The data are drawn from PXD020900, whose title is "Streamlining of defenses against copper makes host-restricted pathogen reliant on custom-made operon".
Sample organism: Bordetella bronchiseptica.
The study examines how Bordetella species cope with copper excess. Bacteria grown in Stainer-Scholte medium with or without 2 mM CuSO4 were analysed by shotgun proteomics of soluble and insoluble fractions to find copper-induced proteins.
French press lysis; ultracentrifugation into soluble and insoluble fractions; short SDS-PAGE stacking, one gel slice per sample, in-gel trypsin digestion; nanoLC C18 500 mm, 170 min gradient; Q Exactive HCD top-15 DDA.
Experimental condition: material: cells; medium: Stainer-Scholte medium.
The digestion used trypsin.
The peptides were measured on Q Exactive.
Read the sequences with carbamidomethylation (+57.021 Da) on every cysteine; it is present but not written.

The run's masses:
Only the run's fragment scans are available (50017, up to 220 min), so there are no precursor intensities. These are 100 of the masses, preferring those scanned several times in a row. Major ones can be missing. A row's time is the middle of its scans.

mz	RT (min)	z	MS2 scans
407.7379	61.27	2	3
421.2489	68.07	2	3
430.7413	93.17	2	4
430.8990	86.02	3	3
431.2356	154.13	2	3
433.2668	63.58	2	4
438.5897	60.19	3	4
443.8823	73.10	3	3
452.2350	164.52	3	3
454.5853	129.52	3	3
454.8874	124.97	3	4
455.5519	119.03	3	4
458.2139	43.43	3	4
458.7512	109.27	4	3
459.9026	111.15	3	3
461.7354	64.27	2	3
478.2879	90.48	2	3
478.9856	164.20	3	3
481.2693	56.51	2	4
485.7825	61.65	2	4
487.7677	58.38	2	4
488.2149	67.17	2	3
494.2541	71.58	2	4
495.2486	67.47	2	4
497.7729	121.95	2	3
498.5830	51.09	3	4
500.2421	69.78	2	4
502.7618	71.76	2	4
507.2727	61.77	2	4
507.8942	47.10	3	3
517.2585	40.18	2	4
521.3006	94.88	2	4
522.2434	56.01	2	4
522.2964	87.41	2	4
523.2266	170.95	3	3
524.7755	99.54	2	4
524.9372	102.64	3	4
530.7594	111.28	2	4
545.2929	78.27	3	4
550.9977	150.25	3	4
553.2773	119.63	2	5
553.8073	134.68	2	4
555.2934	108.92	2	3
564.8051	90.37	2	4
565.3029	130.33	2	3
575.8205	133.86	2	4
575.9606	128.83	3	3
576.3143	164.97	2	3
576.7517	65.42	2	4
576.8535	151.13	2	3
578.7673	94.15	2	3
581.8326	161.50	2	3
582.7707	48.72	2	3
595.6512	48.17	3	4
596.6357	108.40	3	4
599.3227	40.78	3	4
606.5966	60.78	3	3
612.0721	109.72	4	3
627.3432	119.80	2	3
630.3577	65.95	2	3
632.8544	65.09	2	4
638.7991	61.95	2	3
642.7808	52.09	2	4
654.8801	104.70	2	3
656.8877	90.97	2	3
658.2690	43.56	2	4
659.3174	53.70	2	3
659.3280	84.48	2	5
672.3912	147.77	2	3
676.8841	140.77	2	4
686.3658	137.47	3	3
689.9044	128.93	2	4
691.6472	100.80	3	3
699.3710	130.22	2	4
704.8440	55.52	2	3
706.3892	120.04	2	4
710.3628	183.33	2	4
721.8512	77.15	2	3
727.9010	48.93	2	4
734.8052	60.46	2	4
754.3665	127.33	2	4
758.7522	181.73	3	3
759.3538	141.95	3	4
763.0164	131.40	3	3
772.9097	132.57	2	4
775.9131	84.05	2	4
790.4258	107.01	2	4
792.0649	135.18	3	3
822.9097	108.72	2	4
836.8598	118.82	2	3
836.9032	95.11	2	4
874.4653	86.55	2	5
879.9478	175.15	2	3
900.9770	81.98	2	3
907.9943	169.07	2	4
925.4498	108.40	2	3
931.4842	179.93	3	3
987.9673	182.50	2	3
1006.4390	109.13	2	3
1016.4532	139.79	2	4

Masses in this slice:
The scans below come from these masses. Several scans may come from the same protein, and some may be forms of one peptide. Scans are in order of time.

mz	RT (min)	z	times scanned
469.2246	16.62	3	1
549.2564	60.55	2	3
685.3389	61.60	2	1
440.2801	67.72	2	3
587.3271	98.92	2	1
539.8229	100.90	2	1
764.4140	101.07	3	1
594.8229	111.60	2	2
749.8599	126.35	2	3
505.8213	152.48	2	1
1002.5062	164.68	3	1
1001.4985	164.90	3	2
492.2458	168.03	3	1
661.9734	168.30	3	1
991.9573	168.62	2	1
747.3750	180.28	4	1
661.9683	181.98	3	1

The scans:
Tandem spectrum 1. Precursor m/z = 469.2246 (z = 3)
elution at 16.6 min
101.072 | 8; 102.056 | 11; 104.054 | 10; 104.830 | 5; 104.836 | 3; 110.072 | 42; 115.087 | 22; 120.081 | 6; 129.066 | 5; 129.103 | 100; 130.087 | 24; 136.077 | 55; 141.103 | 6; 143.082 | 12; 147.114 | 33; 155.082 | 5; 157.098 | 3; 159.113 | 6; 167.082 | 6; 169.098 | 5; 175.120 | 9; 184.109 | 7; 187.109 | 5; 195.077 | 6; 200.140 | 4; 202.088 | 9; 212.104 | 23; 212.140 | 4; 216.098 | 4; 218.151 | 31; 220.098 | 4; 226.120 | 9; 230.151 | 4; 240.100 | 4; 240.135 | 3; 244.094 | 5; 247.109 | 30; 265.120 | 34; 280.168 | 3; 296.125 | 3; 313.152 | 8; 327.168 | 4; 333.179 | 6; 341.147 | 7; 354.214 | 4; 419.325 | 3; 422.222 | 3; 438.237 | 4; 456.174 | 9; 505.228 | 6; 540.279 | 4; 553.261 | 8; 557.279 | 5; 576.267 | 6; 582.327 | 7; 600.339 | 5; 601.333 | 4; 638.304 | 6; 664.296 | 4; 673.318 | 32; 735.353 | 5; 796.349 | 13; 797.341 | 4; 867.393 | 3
Ranked matches:
#1 EYPNTKPAGDDAK (confidence 99%)
Peak annotations: y1-H2O+ = 129.103, imm(Y) = 136.077, a2+ = 265.120, y1+ = 147.114, y7+ = 673.318, y2+ = 218.151, y1-NH3+ = 130.087, a1+ = 102.056, int. PAGDD = 456.174, int. PAG = 226.120, int. PNT = 313.152, int. PAGD = 341.147, y5+ = 505.228, y3+ = 333.179, y6+ = 576.267, y11++ = 557.279, int. AGD = 244.094, y2-H2O+ = 200.140, int. KPAG = 354.214

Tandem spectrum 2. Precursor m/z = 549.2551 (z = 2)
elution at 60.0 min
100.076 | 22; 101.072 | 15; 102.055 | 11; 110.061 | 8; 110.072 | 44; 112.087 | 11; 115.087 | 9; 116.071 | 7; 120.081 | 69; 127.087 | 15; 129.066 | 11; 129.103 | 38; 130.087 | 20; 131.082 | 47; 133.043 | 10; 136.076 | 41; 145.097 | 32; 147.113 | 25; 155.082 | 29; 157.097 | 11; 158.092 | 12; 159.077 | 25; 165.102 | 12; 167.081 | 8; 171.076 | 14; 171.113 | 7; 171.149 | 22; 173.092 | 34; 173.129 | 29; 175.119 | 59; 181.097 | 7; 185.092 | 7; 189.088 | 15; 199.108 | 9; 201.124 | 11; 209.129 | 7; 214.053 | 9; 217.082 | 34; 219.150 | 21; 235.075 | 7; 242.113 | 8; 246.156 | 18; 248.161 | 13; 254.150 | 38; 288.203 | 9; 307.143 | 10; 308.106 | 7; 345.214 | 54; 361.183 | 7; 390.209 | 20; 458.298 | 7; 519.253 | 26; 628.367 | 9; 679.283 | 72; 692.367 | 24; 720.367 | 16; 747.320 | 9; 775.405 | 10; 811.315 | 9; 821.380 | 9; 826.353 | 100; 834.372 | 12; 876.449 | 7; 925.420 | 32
Ranked matches:
#1 ATVFCETNR (confidence 99%)
Peak annotations: y6+ = 826.353, y5+ = 679.283, imm(F) = 120.081, y1+ = 175.119, b3-H2O+ = 254.150, b2+ = 173.092, a2+ = 145.097, y7+ = 925.420, b2-H2O+ = 155.082, y4+ = 519.253, y3+ = 390.209, y1-NH3+ = 158.092, imm(R-NH3) = 112.087, imm(E) = 102.055, imm(C(cam)) = 133.043

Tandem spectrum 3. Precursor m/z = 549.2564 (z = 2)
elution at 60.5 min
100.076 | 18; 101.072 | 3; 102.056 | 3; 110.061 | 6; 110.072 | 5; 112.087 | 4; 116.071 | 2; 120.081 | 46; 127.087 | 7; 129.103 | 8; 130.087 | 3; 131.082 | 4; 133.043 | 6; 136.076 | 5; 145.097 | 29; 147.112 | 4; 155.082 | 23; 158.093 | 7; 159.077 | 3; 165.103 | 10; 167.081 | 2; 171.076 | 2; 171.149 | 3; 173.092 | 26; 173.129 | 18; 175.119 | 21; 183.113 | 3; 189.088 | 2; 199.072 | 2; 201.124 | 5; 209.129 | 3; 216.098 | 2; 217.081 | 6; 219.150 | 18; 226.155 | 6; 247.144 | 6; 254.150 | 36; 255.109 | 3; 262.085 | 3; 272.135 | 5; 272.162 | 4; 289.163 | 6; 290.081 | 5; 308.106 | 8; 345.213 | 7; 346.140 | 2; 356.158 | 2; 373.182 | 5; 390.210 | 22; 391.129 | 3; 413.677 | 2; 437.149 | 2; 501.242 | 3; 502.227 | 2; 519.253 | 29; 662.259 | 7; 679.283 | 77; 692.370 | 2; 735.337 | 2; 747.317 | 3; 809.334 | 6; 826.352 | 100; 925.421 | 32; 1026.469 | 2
Same precursor as scan 2. The peaks in common include scan 2's b2+, y1+, y3+, y4+, y5+, y6+ and y7+.
Ranked matches:
#1 ATVFCETNR (confidence 99%)
Peak annotations: y6+ = 826.352, y5+ = 679.283, imm(F) = 120.081, b3-H2O+ = 254.150, y7+ = 925.421, a2+ = 145.097, y4+ = 519.253, b2+ = 173.092, b2-H2O+ = 155.082, y3+ = 390.210, y1+ = 175.119, int. TV-CO = 173.129, int. VF-CO = 219.150, int. FC = 308.106, y1-NH3+ = 158.093, y5-NH3+ = 662.259, y2+ = 289.163, imm(C(cam)) = 133.043, int. VF = 247.144, y2-NH3+ = 272.135, int. CE = 290.081, y3-NH3+ = 373.182, int. TV = 201.124, b3+ = 272.162, imm(R-NH3) = 112.087, int. CET = 391.129, int. TV-H2O = 183.113, int. CE-CO = 262.085, y4-H2O+ = 501.242, imm(E) = 102.056, int. TN = 216.098, y4-NH3+ = 502.227, y6++ = 413.677, int. FCE = 437.149, y8+ = 1026.469

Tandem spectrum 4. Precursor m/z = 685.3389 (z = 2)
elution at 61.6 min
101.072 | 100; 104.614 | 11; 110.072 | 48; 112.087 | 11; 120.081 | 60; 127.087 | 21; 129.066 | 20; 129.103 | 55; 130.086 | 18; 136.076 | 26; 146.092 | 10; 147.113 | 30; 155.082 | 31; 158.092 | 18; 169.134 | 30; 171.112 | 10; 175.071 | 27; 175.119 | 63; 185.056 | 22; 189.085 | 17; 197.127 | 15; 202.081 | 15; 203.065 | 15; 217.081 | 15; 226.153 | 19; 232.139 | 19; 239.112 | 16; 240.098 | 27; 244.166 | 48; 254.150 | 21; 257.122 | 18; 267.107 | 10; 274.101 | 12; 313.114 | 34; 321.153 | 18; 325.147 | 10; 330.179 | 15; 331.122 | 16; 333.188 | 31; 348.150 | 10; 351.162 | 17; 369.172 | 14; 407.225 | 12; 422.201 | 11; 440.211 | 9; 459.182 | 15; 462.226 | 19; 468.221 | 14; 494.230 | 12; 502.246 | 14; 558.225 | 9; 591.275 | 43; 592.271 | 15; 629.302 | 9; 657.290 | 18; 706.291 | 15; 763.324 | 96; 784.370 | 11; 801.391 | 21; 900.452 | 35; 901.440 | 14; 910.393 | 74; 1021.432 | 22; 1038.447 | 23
Ranked matches:
#1 TDGPVVQEHYPK (confidence 99%)
Peak annotations: imm(Q) = 101.072, y1-H2O+ = 129.103, y2+ = 244.166, imm(H) = 110.072, y7+ = 900.452, y1+ = 147.113, imm(Y) = 136.076, y6+ = 801.391, y2-H2O+ = 226.153, y1-NH3+ = 130.086, a2+ = 189.085, b2+ = 217.081, b3+ = 274.101, y3+ = 407.225, y6-NH3+ = 784.370

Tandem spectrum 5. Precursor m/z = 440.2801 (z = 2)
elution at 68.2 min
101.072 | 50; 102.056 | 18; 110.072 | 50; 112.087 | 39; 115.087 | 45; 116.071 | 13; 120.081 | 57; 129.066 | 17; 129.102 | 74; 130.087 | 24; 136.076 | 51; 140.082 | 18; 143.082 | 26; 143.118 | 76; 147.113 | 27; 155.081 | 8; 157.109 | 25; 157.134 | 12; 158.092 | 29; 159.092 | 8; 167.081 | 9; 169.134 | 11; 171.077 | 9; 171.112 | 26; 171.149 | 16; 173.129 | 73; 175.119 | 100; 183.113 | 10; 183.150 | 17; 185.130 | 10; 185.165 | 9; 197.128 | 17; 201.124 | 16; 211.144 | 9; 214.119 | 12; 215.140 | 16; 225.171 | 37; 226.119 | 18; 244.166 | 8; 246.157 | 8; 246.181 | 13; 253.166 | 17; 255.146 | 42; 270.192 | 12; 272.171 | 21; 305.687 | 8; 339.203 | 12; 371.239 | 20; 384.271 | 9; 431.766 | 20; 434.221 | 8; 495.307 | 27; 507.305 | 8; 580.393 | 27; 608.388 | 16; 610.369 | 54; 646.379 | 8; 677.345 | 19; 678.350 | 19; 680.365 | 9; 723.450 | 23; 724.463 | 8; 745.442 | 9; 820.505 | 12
Ranked matches:
#1 RLPQLPR (confidence 99%)
Peak annotations: y1+ = 175.119, y5+ = 610.369, imm(Q) = 101.072, y2-NH3+ = 255.146, imm(R-NH3) = 112.087, y1-NH3+ = 158.092, b4+ = 495.307, a5+ = 580.393, y1-H2O+ = 157.109, y6+ = 723.450, y2+ = 272.171, precursor-NH3++ = 431.766, b2-NH3+ = 253.166, b5+ = 608.388, int. LPQ = 339.203, b2+ = 270.192, y5++ = 305.687

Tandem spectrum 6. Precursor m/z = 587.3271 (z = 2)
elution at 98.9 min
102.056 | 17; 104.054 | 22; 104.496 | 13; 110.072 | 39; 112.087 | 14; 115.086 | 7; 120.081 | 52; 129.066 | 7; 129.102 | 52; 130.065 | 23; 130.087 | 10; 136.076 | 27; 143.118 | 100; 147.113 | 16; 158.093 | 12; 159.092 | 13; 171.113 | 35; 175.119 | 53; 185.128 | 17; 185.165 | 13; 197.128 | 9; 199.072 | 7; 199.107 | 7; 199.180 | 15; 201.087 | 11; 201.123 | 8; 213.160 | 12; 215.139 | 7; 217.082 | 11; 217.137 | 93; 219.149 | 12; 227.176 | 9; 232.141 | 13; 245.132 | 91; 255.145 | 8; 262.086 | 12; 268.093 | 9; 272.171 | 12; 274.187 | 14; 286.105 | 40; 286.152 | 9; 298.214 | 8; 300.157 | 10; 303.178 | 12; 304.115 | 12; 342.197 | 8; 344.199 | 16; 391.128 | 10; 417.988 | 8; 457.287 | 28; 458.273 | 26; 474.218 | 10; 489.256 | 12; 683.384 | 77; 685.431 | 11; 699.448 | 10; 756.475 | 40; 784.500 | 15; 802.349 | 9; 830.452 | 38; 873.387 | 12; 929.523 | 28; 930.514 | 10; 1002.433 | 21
Ranked matches:
#1 MLVFPEGKPR (confidence 99%)
Peak annotations: a2+ = 217.137, b2+ = 245.132, y6+ = 683.384, y1+ = 175.119, imm(F) = 120.081, y7+ = 830.452, y4+ = 457.287, y8+ = 929.523, imm(M) = 104.054, imm(E) = 102.056, b3+ = 344.199, imm(R-NH3) = 112.087, y1-NH3+ = 158.093, y2+ = 272.171, y6++ = 342.197, y2-NH3+ = 255.145

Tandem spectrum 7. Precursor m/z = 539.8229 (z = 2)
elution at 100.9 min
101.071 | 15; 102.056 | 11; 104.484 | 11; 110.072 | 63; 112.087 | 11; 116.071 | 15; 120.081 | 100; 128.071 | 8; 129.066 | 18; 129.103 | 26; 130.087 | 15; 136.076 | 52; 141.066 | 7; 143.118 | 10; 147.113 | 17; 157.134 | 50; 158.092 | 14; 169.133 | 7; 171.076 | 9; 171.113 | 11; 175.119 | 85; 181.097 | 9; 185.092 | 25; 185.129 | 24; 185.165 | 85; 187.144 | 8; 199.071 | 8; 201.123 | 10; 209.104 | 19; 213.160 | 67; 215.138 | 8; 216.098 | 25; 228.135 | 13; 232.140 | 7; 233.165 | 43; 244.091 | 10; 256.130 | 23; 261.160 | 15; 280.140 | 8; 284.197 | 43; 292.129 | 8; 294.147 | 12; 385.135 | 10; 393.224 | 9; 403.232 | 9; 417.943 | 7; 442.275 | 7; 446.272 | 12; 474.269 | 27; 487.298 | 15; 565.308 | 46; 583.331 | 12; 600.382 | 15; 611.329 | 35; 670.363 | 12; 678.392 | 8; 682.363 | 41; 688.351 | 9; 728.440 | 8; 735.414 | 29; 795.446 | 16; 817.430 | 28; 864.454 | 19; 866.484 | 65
Ranked matches:
#1 LVALAHALDR (confidence 99%)
Peak annotations: a2+ = 185.165, y1+ = 175.119, b2+ = 213.160, y8+ = 866.484, imm(H) = 110.072, b3+ = 284.197, y6+ = 682.363, y5+ = 611.329, y4+ = 474.269, y7+ = 795.446, y1-NH3+ = 158.092, imm(R-NH3) = 112.087, int. ALAH = 393.224, y3+ = 403.232, int. AHA = 280.140
Likely co-fragmented peptide: TNEGLGYLGR, charge 2, m/z 540.28; its peaks: b2+ = 216.098, y2+ = 232.140, y5+ = 565.308, y6+ = 678.392, y7+ = 735.414, y8+ = 864.454

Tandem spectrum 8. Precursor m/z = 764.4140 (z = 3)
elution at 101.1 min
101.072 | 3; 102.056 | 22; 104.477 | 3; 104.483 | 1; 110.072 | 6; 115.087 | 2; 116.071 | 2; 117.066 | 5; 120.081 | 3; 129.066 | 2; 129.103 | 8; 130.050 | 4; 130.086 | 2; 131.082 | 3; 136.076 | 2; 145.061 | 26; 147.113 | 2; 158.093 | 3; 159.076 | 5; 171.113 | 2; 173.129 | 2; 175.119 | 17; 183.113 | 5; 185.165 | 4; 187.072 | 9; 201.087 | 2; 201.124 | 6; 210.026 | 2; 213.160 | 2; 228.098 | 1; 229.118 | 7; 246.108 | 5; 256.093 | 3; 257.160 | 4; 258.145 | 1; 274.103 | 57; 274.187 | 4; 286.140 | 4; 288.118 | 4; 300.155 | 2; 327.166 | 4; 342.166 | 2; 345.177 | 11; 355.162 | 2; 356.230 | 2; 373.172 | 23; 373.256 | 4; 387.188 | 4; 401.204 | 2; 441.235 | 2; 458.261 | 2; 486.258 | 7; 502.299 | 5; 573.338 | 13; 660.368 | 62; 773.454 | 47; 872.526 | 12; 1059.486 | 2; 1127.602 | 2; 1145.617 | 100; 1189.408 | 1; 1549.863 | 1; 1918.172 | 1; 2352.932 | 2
Ranked matches: no peptide assigned

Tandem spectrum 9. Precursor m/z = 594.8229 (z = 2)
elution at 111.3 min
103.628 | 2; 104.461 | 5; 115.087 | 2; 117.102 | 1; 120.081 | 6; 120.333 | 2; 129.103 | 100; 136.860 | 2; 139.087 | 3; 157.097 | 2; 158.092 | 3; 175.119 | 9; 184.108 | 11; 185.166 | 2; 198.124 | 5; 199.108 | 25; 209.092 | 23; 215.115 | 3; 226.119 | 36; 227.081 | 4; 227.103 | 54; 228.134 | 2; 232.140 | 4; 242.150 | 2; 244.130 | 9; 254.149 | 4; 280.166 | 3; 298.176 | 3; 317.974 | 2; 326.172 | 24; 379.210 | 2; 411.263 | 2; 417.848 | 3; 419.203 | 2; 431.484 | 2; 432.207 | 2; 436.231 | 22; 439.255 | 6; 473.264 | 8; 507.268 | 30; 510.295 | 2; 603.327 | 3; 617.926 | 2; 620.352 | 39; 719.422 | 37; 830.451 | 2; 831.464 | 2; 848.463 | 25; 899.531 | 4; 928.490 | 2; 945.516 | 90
Ranked matches:
#1 DKPEVLAGFGR (confidence 99%)
Peak annotations: y9+ = 945.516, b2-NH3+ = 227.103, y6+ = 620.352, y7+ = 719.422, b2-H2O+ = 226.119, y5+ = 507.268, y8+ = 848.463, int. PEV = 326.172, y4+ = 436.231, b2+ = 244.130, y1+ = 175.119, y9++ = 473.264, imm(F) = 120.081, int. PEVL = 439.255, y2+ = 232.140, y2-NH3+ = 215.115, y1-NH3+ = 158.092, y6-NH3+ = 603.327, int. PEVLA = 510.295, y4-NH3+ = 419.203, y9-NH3+ = 928.490, y8-H2O+ = 830.451, int. LAG = 242.150, y3+ = 379.210

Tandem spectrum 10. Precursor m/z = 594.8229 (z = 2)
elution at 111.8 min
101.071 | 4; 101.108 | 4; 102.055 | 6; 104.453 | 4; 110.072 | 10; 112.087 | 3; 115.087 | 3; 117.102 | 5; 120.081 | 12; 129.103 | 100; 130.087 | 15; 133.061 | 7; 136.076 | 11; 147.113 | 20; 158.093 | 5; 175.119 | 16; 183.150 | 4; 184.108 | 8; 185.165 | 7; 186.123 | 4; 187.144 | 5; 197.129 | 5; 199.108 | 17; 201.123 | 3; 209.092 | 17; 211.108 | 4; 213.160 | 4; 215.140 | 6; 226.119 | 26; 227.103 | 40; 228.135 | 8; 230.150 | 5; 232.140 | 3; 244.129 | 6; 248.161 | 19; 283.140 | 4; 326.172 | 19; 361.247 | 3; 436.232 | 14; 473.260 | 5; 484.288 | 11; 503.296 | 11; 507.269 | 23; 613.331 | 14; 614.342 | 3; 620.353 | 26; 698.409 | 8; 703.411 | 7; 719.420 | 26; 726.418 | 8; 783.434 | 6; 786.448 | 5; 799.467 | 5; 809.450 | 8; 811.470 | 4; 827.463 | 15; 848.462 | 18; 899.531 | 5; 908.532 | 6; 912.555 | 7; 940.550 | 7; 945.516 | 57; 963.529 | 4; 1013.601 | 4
The same precursor as scan 9. Shared peaks include scan 9's y2+, y4+, y5+, y6+, y7+, y8+, y9+ and y9++.
Ranked matches:
#1 DKPEVLAGFGR (confidence 99%)
Peak annotations: y9+ = 945.516, b2-NH3+ = 227.103, y7+ = 719.420, b2-H2O+ = 226.119, y6+ = 620.353, y5+ = 507.269, int. PEV = 326.172, y8+ = 848.462, y1+ = 175.119, y4+ = 436.232, imm(F) = 120.081, b2+ = 244.129, imm(E) = 102.055, y9++ = 473.260, y1-NH3+ = 158.093, imm(K) = 101.108, imm(R-NH3) = 112.087, y2+ = 232.140

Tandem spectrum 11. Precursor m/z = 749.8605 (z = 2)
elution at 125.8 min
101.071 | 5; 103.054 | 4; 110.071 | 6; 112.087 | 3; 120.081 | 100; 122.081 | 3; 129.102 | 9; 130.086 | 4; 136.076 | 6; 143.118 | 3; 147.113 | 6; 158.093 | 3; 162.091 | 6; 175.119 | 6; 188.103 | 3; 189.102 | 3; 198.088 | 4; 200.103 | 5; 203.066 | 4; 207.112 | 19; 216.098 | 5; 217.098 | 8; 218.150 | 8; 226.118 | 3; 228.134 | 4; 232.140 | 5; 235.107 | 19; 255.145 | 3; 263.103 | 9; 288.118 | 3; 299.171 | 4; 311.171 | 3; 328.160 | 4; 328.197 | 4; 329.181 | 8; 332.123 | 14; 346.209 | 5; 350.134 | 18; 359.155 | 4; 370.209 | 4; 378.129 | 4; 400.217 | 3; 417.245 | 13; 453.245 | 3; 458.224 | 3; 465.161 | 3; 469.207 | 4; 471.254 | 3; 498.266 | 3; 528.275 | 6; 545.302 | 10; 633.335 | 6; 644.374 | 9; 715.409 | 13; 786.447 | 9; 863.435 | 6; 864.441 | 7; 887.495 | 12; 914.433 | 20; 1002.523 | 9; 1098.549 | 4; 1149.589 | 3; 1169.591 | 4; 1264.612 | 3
Ranked matches:
#1 FSDFDTAAVQAQAK (confidence 99%)
Peak annotations: imm(F) = 120.081, b2+ = 235.107, a2+ = 207.112, b3+ = 350.134, b3-H2O+ = 332.123, y4+ = 417.245, y7+ = 715.409, y9+ = 887.495, y5+ = 545.302, int. DF = 263.103, y8+ = 786.447, y10+ = 1002.523, y1-H2O+ = 129.102, y6+ = 644.374, y3-NH3+ = 329.181, y2+ = 218.150, b2-H2O+ = 217.098, y1+ = 147.113, y5-NH3+ = 528.275, y3+ = 346.209, imm(Q) = 101.071, int. QA = 200.103, y3-H2O+ = 328.197, int. AAVQ = 370.209, int. SD = 203.066, y1-NH3+ = 130.086, int. VQ = 228.134, int. DFD = 378.129, int. DTAA = 359.155, int. AVQ = 299.171, int. QAQ = 328.160, int. SDFD = 465.161, y12+ = 1264.612, y4-NH3+ = 400.217, int. DTA = 288.118, y11+ = 1149.589

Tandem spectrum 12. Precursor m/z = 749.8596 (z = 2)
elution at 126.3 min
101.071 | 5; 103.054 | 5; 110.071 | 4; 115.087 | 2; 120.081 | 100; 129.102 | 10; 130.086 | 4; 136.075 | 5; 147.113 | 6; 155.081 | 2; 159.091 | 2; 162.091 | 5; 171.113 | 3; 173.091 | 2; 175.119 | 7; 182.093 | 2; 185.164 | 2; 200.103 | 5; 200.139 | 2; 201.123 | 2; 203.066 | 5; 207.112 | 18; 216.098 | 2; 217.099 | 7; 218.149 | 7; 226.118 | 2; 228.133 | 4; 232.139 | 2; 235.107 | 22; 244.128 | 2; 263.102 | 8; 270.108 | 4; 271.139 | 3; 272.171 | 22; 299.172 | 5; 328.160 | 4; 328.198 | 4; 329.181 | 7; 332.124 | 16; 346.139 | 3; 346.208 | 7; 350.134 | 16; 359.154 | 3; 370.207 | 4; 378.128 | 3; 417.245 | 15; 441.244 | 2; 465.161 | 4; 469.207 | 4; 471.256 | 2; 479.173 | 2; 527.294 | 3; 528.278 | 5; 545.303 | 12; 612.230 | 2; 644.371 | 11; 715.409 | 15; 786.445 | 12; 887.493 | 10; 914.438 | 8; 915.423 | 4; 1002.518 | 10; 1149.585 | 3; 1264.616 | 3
Same precursor as scan 11. The peaks in common include scan 11's y5+, y6+, y7+, y8+, y9+, y10+, y11+ and y12+.
Ranked matches:
#1 FSDFDTAAVQAQAK (confidence 99%)
Peak annotations: imm(F) = 120.081, b2+ = 235.107, a2+ = 207.112, b3+ = 350.134, b3-H2O+ = 332.124, y7+ = 715.409, y4+ = 417.245, y8+ = 786.445, y5+ = 545.303, y6+ = 644.371, y1-H2O+ = 129.102, y10+ = 1002.518, y9+ = 887.493, int. DF = 263.102, b2-H2O+ = 217.099, y2+ = 218.149, y3-NH3+ = 329.181, y3+ = 346.208, y1+ = 147.113, y5-NH3+ = 528.278, imm(Q) = 101.071, int. QA = 200.103, int. AVQ = 299.172, int. SD = 203.066, int. SDFD = 465.161, int. VQ = 228.133, int. QAQ = 328.160, y3-H2O+ = 328.198, y1-NH3+ = 130.086, int. AAVQ = 370.207, int. DFD = 378.128, int. DTAA = 359.154, y11+ = 1149.585, y12+ = 1264.616, int. AV = 171.113, int. AQA = 271.139, int. TAA = 244.128, y2-NH3+ = 201.123, int. TA-H2O = 155.081, int. TA = 173.091, y2-H2O+ = 200.139, int. DFDT = 479.173, int. TAA-H2O = 226.118, b5+ = 612.230

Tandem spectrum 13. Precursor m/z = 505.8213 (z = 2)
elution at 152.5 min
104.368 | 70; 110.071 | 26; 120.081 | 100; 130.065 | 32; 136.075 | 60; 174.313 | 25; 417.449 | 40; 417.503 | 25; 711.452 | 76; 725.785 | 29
Ranked matches:
#1 VSIPVQVLR (confidence 60%)
#2 something unlisted (confidence 40%)
Peak annotations: y6+ = 711.452

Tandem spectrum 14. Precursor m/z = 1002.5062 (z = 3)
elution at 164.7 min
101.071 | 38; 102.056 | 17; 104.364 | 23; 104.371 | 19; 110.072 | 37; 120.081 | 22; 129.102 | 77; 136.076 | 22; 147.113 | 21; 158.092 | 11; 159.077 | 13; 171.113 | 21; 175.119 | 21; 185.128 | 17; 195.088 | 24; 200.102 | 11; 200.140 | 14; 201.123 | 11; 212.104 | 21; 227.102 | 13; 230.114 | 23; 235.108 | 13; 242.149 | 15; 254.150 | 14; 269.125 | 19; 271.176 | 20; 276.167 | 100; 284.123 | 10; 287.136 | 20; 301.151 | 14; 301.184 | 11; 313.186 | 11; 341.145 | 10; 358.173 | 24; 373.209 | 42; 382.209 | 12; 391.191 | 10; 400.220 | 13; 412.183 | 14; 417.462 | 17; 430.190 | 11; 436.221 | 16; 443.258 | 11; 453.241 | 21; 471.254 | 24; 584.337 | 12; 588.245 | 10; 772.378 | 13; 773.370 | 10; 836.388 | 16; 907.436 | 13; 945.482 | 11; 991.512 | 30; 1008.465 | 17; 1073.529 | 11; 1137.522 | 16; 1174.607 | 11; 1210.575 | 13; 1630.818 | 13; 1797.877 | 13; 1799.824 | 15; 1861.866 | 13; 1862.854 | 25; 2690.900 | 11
Ranked matches:
#1 LGTQALGAETAKPALNDDVETANM(+15.99)LADTR selected as M+3 (confidence 65%)
#2 LGTQALGAETAKPALN(+0.98)DDVETANM(+15.99)LADTR selected as M+2 (confidence 25%)
Peak annotations (first sequence): y2+ = 276.167, imm(Q) = 101.071, y17+ iso1 = 1862.854, b5+ = 471.254, int. GTQA = 358.173, y1+ = 175.119, b5-H2O+ = 453.241, b2+ = 171.113, int. GTQ = 287.136, int. GTQ-H2O = 269.125, y9+ = 1008.465, imm(E) = 102.056, y7+ = 836.388, y10+ = 1137.522, int. ALG = 242.149, int. TQA = 301.151, b3-H2O+ = 254.150, y17+ = 1861.866, y8+ = 907.436, b4+ = 400.220, b4-H2O+ = 382.209, b6+ = 584.337, int. QAL = 313.186, y1-NH3+ = 158.092, y10-CH4SO+ = 1073.529, y3+ = 391.191

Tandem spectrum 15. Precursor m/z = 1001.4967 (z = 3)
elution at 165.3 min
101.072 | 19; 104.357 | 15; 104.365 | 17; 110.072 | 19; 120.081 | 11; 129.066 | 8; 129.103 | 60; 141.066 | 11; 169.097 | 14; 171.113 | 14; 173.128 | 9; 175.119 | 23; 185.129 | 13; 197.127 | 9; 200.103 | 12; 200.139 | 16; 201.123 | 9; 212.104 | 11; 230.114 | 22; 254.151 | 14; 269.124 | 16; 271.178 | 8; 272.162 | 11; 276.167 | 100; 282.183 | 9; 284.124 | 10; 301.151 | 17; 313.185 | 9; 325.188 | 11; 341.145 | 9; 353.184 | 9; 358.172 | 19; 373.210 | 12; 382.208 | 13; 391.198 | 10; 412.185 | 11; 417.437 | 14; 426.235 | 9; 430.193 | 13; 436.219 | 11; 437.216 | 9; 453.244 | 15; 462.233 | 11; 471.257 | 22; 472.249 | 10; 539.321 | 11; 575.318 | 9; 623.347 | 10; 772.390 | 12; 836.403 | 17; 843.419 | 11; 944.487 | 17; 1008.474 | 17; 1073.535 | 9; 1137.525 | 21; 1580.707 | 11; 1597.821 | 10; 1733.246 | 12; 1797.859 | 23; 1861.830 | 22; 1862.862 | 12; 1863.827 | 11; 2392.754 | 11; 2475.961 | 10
Ranked matches:
#1 LGTQALGAETAKPALNDDVETANM(+15.99)LADTR (confidence 90%)
Peak annotations: y2+ = 276.167, y17-CH4SO+ = 1797.859, y1+ = 175.119, b5+ = 471.257, y10+ = 1137.525, imm(Q) = 101.072, int. GTQA = 358.172, y7+ = 836.403, y9-CH4SO+ = 944.487, int. TQA = 301.151, y9+ = 1008.474, b5-H2O+ = 453.244, b2+ = 171.113, b3-H2O+ = 254.151, b4-H2O+ = 382.208, b3+ = 272.162, y4+ = 462.233, y14+ = 1580.707, y3+ = 391.198, b7-H2O+ = 623.347, int. PAL = 282.183, y5+ = 575.318

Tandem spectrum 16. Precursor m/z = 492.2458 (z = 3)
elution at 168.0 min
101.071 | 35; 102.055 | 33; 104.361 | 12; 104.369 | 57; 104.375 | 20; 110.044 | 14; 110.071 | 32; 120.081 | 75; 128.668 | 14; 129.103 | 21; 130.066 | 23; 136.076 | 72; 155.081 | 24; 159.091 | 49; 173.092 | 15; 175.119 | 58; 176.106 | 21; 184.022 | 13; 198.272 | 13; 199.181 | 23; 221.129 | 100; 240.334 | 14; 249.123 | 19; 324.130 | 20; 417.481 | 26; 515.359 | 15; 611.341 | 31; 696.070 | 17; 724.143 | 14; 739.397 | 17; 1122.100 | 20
Ranked matches:
#1 TFAETWQWLHR (confidence 90%)
Peak annotations: a2+ = 221.129, imm(F) = 120.081, y1+ = 175.119, imm(W) = 159.091, imm(Q) = 101.071, imm(E) = 102.055, imm(H) = 110.071, y4+ = 611.341, b2+ = 249.123, y5+ = 739.397

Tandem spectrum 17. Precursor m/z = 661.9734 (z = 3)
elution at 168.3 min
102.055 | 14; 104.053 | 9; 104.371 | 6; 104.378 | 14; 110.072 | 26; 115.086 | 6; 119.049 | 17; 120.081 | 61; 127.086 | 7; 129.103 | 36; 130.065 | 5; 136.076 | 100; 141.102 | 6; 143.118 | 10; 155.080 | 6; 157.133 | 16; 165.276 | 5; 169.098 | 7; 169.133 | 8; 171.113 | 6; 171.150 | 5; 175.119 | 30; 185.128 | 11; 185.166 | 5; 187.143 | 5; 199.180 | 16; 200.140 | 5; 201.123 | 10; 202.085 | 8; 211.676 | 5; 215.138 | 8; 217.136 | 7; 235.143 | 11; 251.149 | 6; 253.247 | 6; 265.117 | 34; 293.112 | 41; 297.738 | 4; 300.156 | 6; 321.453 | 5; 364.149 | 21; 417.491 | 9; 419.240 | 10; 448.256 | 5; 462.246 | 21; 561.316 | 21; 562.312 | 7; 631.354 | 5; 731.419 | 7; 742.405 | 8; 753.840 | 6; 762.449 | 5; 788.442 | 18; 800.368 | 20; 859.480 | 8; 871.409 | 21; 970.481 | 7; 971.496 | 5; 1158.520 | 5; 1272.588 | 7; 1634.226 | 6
Ranked matches:
#1 YEALFSNGMVAHEDMIR selected as M+1 (confidence 98%)
Peak annotations: imm(Y) = 136.076, imm(F) = 120.081, b2+ = 293.112, a2+ = 265.117, y1+ = 175.119, imm(H) = 110.072, y7+ = 871.409, b3+ = 364.149, y6+ = 800.368, int. AL-CO = 157.133, imm(E) = 102.055, int. AL = 185.128, int. VA-CO = 143.118, y3+ = 419.240, imm(M) = 104.053, y8+ = 970.481, y11+ = 1272.588, y13++ = 753.840, int. VA = 171.113, y10+ = 1158.520

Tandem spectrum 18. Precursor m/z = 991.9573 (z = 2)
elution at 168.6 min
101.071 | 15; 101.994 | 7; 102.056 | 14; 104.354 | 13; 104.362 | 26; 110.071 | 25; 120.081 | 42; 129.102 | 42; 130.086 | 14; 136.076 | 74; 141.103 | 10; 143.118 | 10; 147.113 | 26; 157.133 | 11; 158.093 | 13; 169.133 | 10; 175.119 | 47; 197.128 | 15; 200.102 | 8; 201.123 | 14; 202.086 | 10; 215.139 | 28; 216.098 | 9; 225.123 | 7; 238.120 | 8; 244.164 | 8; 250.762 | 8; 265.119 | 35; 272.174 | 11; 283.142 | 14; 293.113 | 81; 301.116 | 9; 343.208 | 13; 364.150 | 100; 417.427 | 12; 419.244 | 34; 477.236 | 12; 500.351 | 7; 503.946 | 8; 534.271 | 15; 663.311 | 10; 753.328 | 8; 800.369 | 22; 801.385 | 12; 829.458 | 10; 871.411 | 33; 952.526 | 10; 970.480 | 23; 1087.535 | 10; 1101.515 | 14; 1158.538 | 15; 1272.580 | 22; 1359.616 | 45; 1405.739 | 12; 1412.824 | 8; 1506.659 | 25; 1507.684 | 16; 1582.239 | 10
Ranked matches:
#1 YEALFSNGMVAHEDMIR (confidence 99%)
Peak annotations: b3+ = 364.150, b2+ = 293.113, imm(Y) = 136.076, y1+ = 175.119, y12+ = 1359.616, imm(F) = 120.081, a2+ = 265.119, y3+ = 419.244, y7+ = 871.411, imm(H) = 110.071, y8+ = 970.480, y11+ = 1272.580, y6+ = 800.369, y4+ = 534.271, y10+ = 1158.538, y9+ = 1101.515, imm(E) = 102.056, y1-NH3+ = 158.093, y14-H2O++ = 801.385, b4+ = 477.236, y5+ = 663.311

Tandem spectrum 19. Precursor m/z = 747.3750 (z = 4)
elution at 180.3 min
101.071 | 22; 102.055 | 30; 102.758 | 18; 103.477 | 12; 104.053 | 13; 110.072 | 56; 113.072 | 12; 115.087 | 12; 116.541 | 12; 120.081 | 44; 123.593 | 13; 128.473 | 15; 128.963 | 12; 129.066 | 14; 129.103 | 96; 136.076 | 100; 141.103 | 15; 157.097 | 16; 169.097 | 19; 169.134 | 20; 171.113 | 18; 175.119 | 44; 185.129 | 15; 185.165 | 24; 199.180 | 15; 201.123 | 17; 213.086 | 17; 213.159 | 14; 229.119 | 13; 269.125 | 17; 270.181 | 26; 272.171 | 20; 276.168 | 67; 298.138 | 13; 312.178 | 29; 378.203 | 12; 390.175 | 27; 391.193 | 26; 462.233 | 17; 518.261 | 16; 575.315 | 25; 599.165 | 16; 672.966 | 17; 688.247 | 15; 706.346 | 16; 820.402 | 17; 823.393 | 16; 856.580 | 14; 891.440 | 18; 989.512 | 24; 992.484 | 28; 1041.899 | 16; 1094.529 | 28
Against scan 15, this peptide measures about 16.00 Da lighter. Recurring here: that scan's b2+, y1+, y2+, y3+, y4+ and y5+. Moved by the same mass: that scan's y7+ to 820.402, y9+ to 992.484.
Ranked matches:
#1 LGTQALGAETAKPALNDDVETANMLADTR (confidence 90%)
Peak annotations: y2+ = 276.168, y1+ = 175.119, imm(E) = 102.055, y9+ = 992.484, y3+ = 391.193, y5+ = 575.315, imm(Q) = 101.071, y8+ = 891.440, b2+ = 171.113, y7+ = 820.402, y4+ = 462.233, y6+ = 706.346, imm(M) = 104.053

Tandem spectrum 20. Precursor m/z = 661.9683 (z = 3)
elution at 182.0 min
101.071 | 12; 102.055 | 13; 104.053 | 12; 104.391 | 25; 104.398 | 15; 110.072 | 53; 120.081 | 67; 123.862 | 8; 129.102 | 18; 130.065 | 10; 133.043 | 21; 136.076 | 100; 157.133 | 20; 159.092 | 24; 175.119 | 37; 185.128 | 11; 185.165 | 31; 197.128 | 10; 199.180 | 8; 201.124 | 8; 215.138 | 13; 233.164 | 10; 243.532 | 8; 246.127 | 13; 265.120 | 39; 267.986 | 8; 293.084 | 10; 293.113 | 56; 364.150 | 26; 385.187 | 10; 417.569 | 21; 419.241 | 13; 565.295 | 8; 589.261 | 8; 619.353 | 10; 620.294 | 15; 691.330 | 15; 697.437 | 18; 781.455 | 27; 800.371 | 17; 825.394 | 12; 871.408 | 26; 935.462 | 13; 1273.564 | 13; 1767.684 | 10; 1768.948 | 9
Against scan 18, this peptide measures about 0.98 Da heavier. Recurring here: scan 18's b2+, b3+, y1+, y3+, y6+ and y7+. Shifted by that mass: scan 18's y11+ to 1273.564.
Ranked matches:
#1 YEALFSN(+0.98)GMVAHEDMIR (confidence 80%)
#2 something unlisted (confidence 20%)
Peak annotations: imm(Y) = 136.076, imm(F) = 120.081, b2+ = 293.113, imm(H) = 110.072, a2+ = 265.120, y1+ = 175.119, y7+ = 871.408, b3+ = 364.150, int. AL-CO = 157.133, y6+ = 800.371, y3+ = 419.241, imm(E) = 102.055, y11+ = 1273.564, imm(M) = 104.053, int. AL = 185.128

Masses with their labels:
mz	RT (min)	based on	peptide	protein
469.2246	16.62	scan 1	EYPNTKPAGDDAK	NMT1/THI5-like protein (A0ABR4RGM3)
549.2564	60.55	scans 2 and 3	ATVFCETNR	NMT1/THI5-like protein (A0ABR4RGM3)
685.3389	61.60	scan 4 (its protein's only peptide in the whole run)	TDGPVVQEHYPK	PF11136 family protein (A0ABR4RCW1) (rests on one peptide)
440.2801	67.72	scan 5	RLPQLPR	NMT1/THI5-like protein (A0ABR4RGM3)
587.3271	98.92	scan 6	MLVFPEGKPR	NMT1/THI5-like protein (A0ABR4RGM3)
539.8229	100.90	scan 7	LVALAHALDR	PF11062 family protein (A0ABR4RGK7)
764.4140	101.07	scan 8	not assigned	-
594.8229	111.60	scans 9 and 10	DKPEVLAGFGR	NMT1/THI5-like protein (A0ABR4RGM3)
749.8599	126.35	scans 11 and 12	FSDFDTAAVQAQAK	NMT1/THI5-like protein (A0ABR4RGM3)
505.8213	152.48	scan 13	VSIPVQVLR (uncertain)	mreC, if the peptide is right
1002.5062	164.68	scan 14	LGTQALGAETAKPALNDDVETANM(+15.99)LADTR selected as M+3 (uncertain)	PF11062 family protein (A0ABR4RGK7)
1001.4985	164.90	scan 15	LGTQALGAETAKPALNDDVETANM(+15.99)LADTR	PF11062 family protein (A0ABR4RGK7)
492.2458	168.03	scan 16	TFAETWQWLHR	PF11062 family protein (A0ABR4RGK7)
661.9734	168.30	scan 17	YEALFSNGMVAHEDMIR selected as M+1	NMT1/THI5-like protein (A0ABR4RGM3)
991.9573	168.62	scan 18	YEALFSNGMVAHEDMIR	NMT1/THI5-like protein (A0ABR4RGM3)
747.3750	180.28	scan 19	LGTQALGAETAKPALNDDVETANMLADTR	PF11062 family protein (A0ABR4RGK7)
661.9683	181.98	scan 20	YEALFSN(+0.98)GMVAHEDMIR (uncertain)	NMT1/THI5-like protein (A0ABR4RGM3), if the peptide is right

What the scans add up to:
- Scans 1, 2, 3, 5, 6, 9, 10, 11, 12, 17 and 18: 7 peptides of NMT1/THI5-like protein (L490_0930, A0ABR4RGM3). These scans cover residues 205-239, 244-252, 262-274, 290-299 and 341-354 of its 358 residues. Scan 20 may belong here too.
- Scans 7, 14, 15, 16 and 19: 3 peptides of PF11062 family protein (L490_1625, A0ABR4RGK7). These scans cover residues 19-28 and 156-195 of its 400 residues.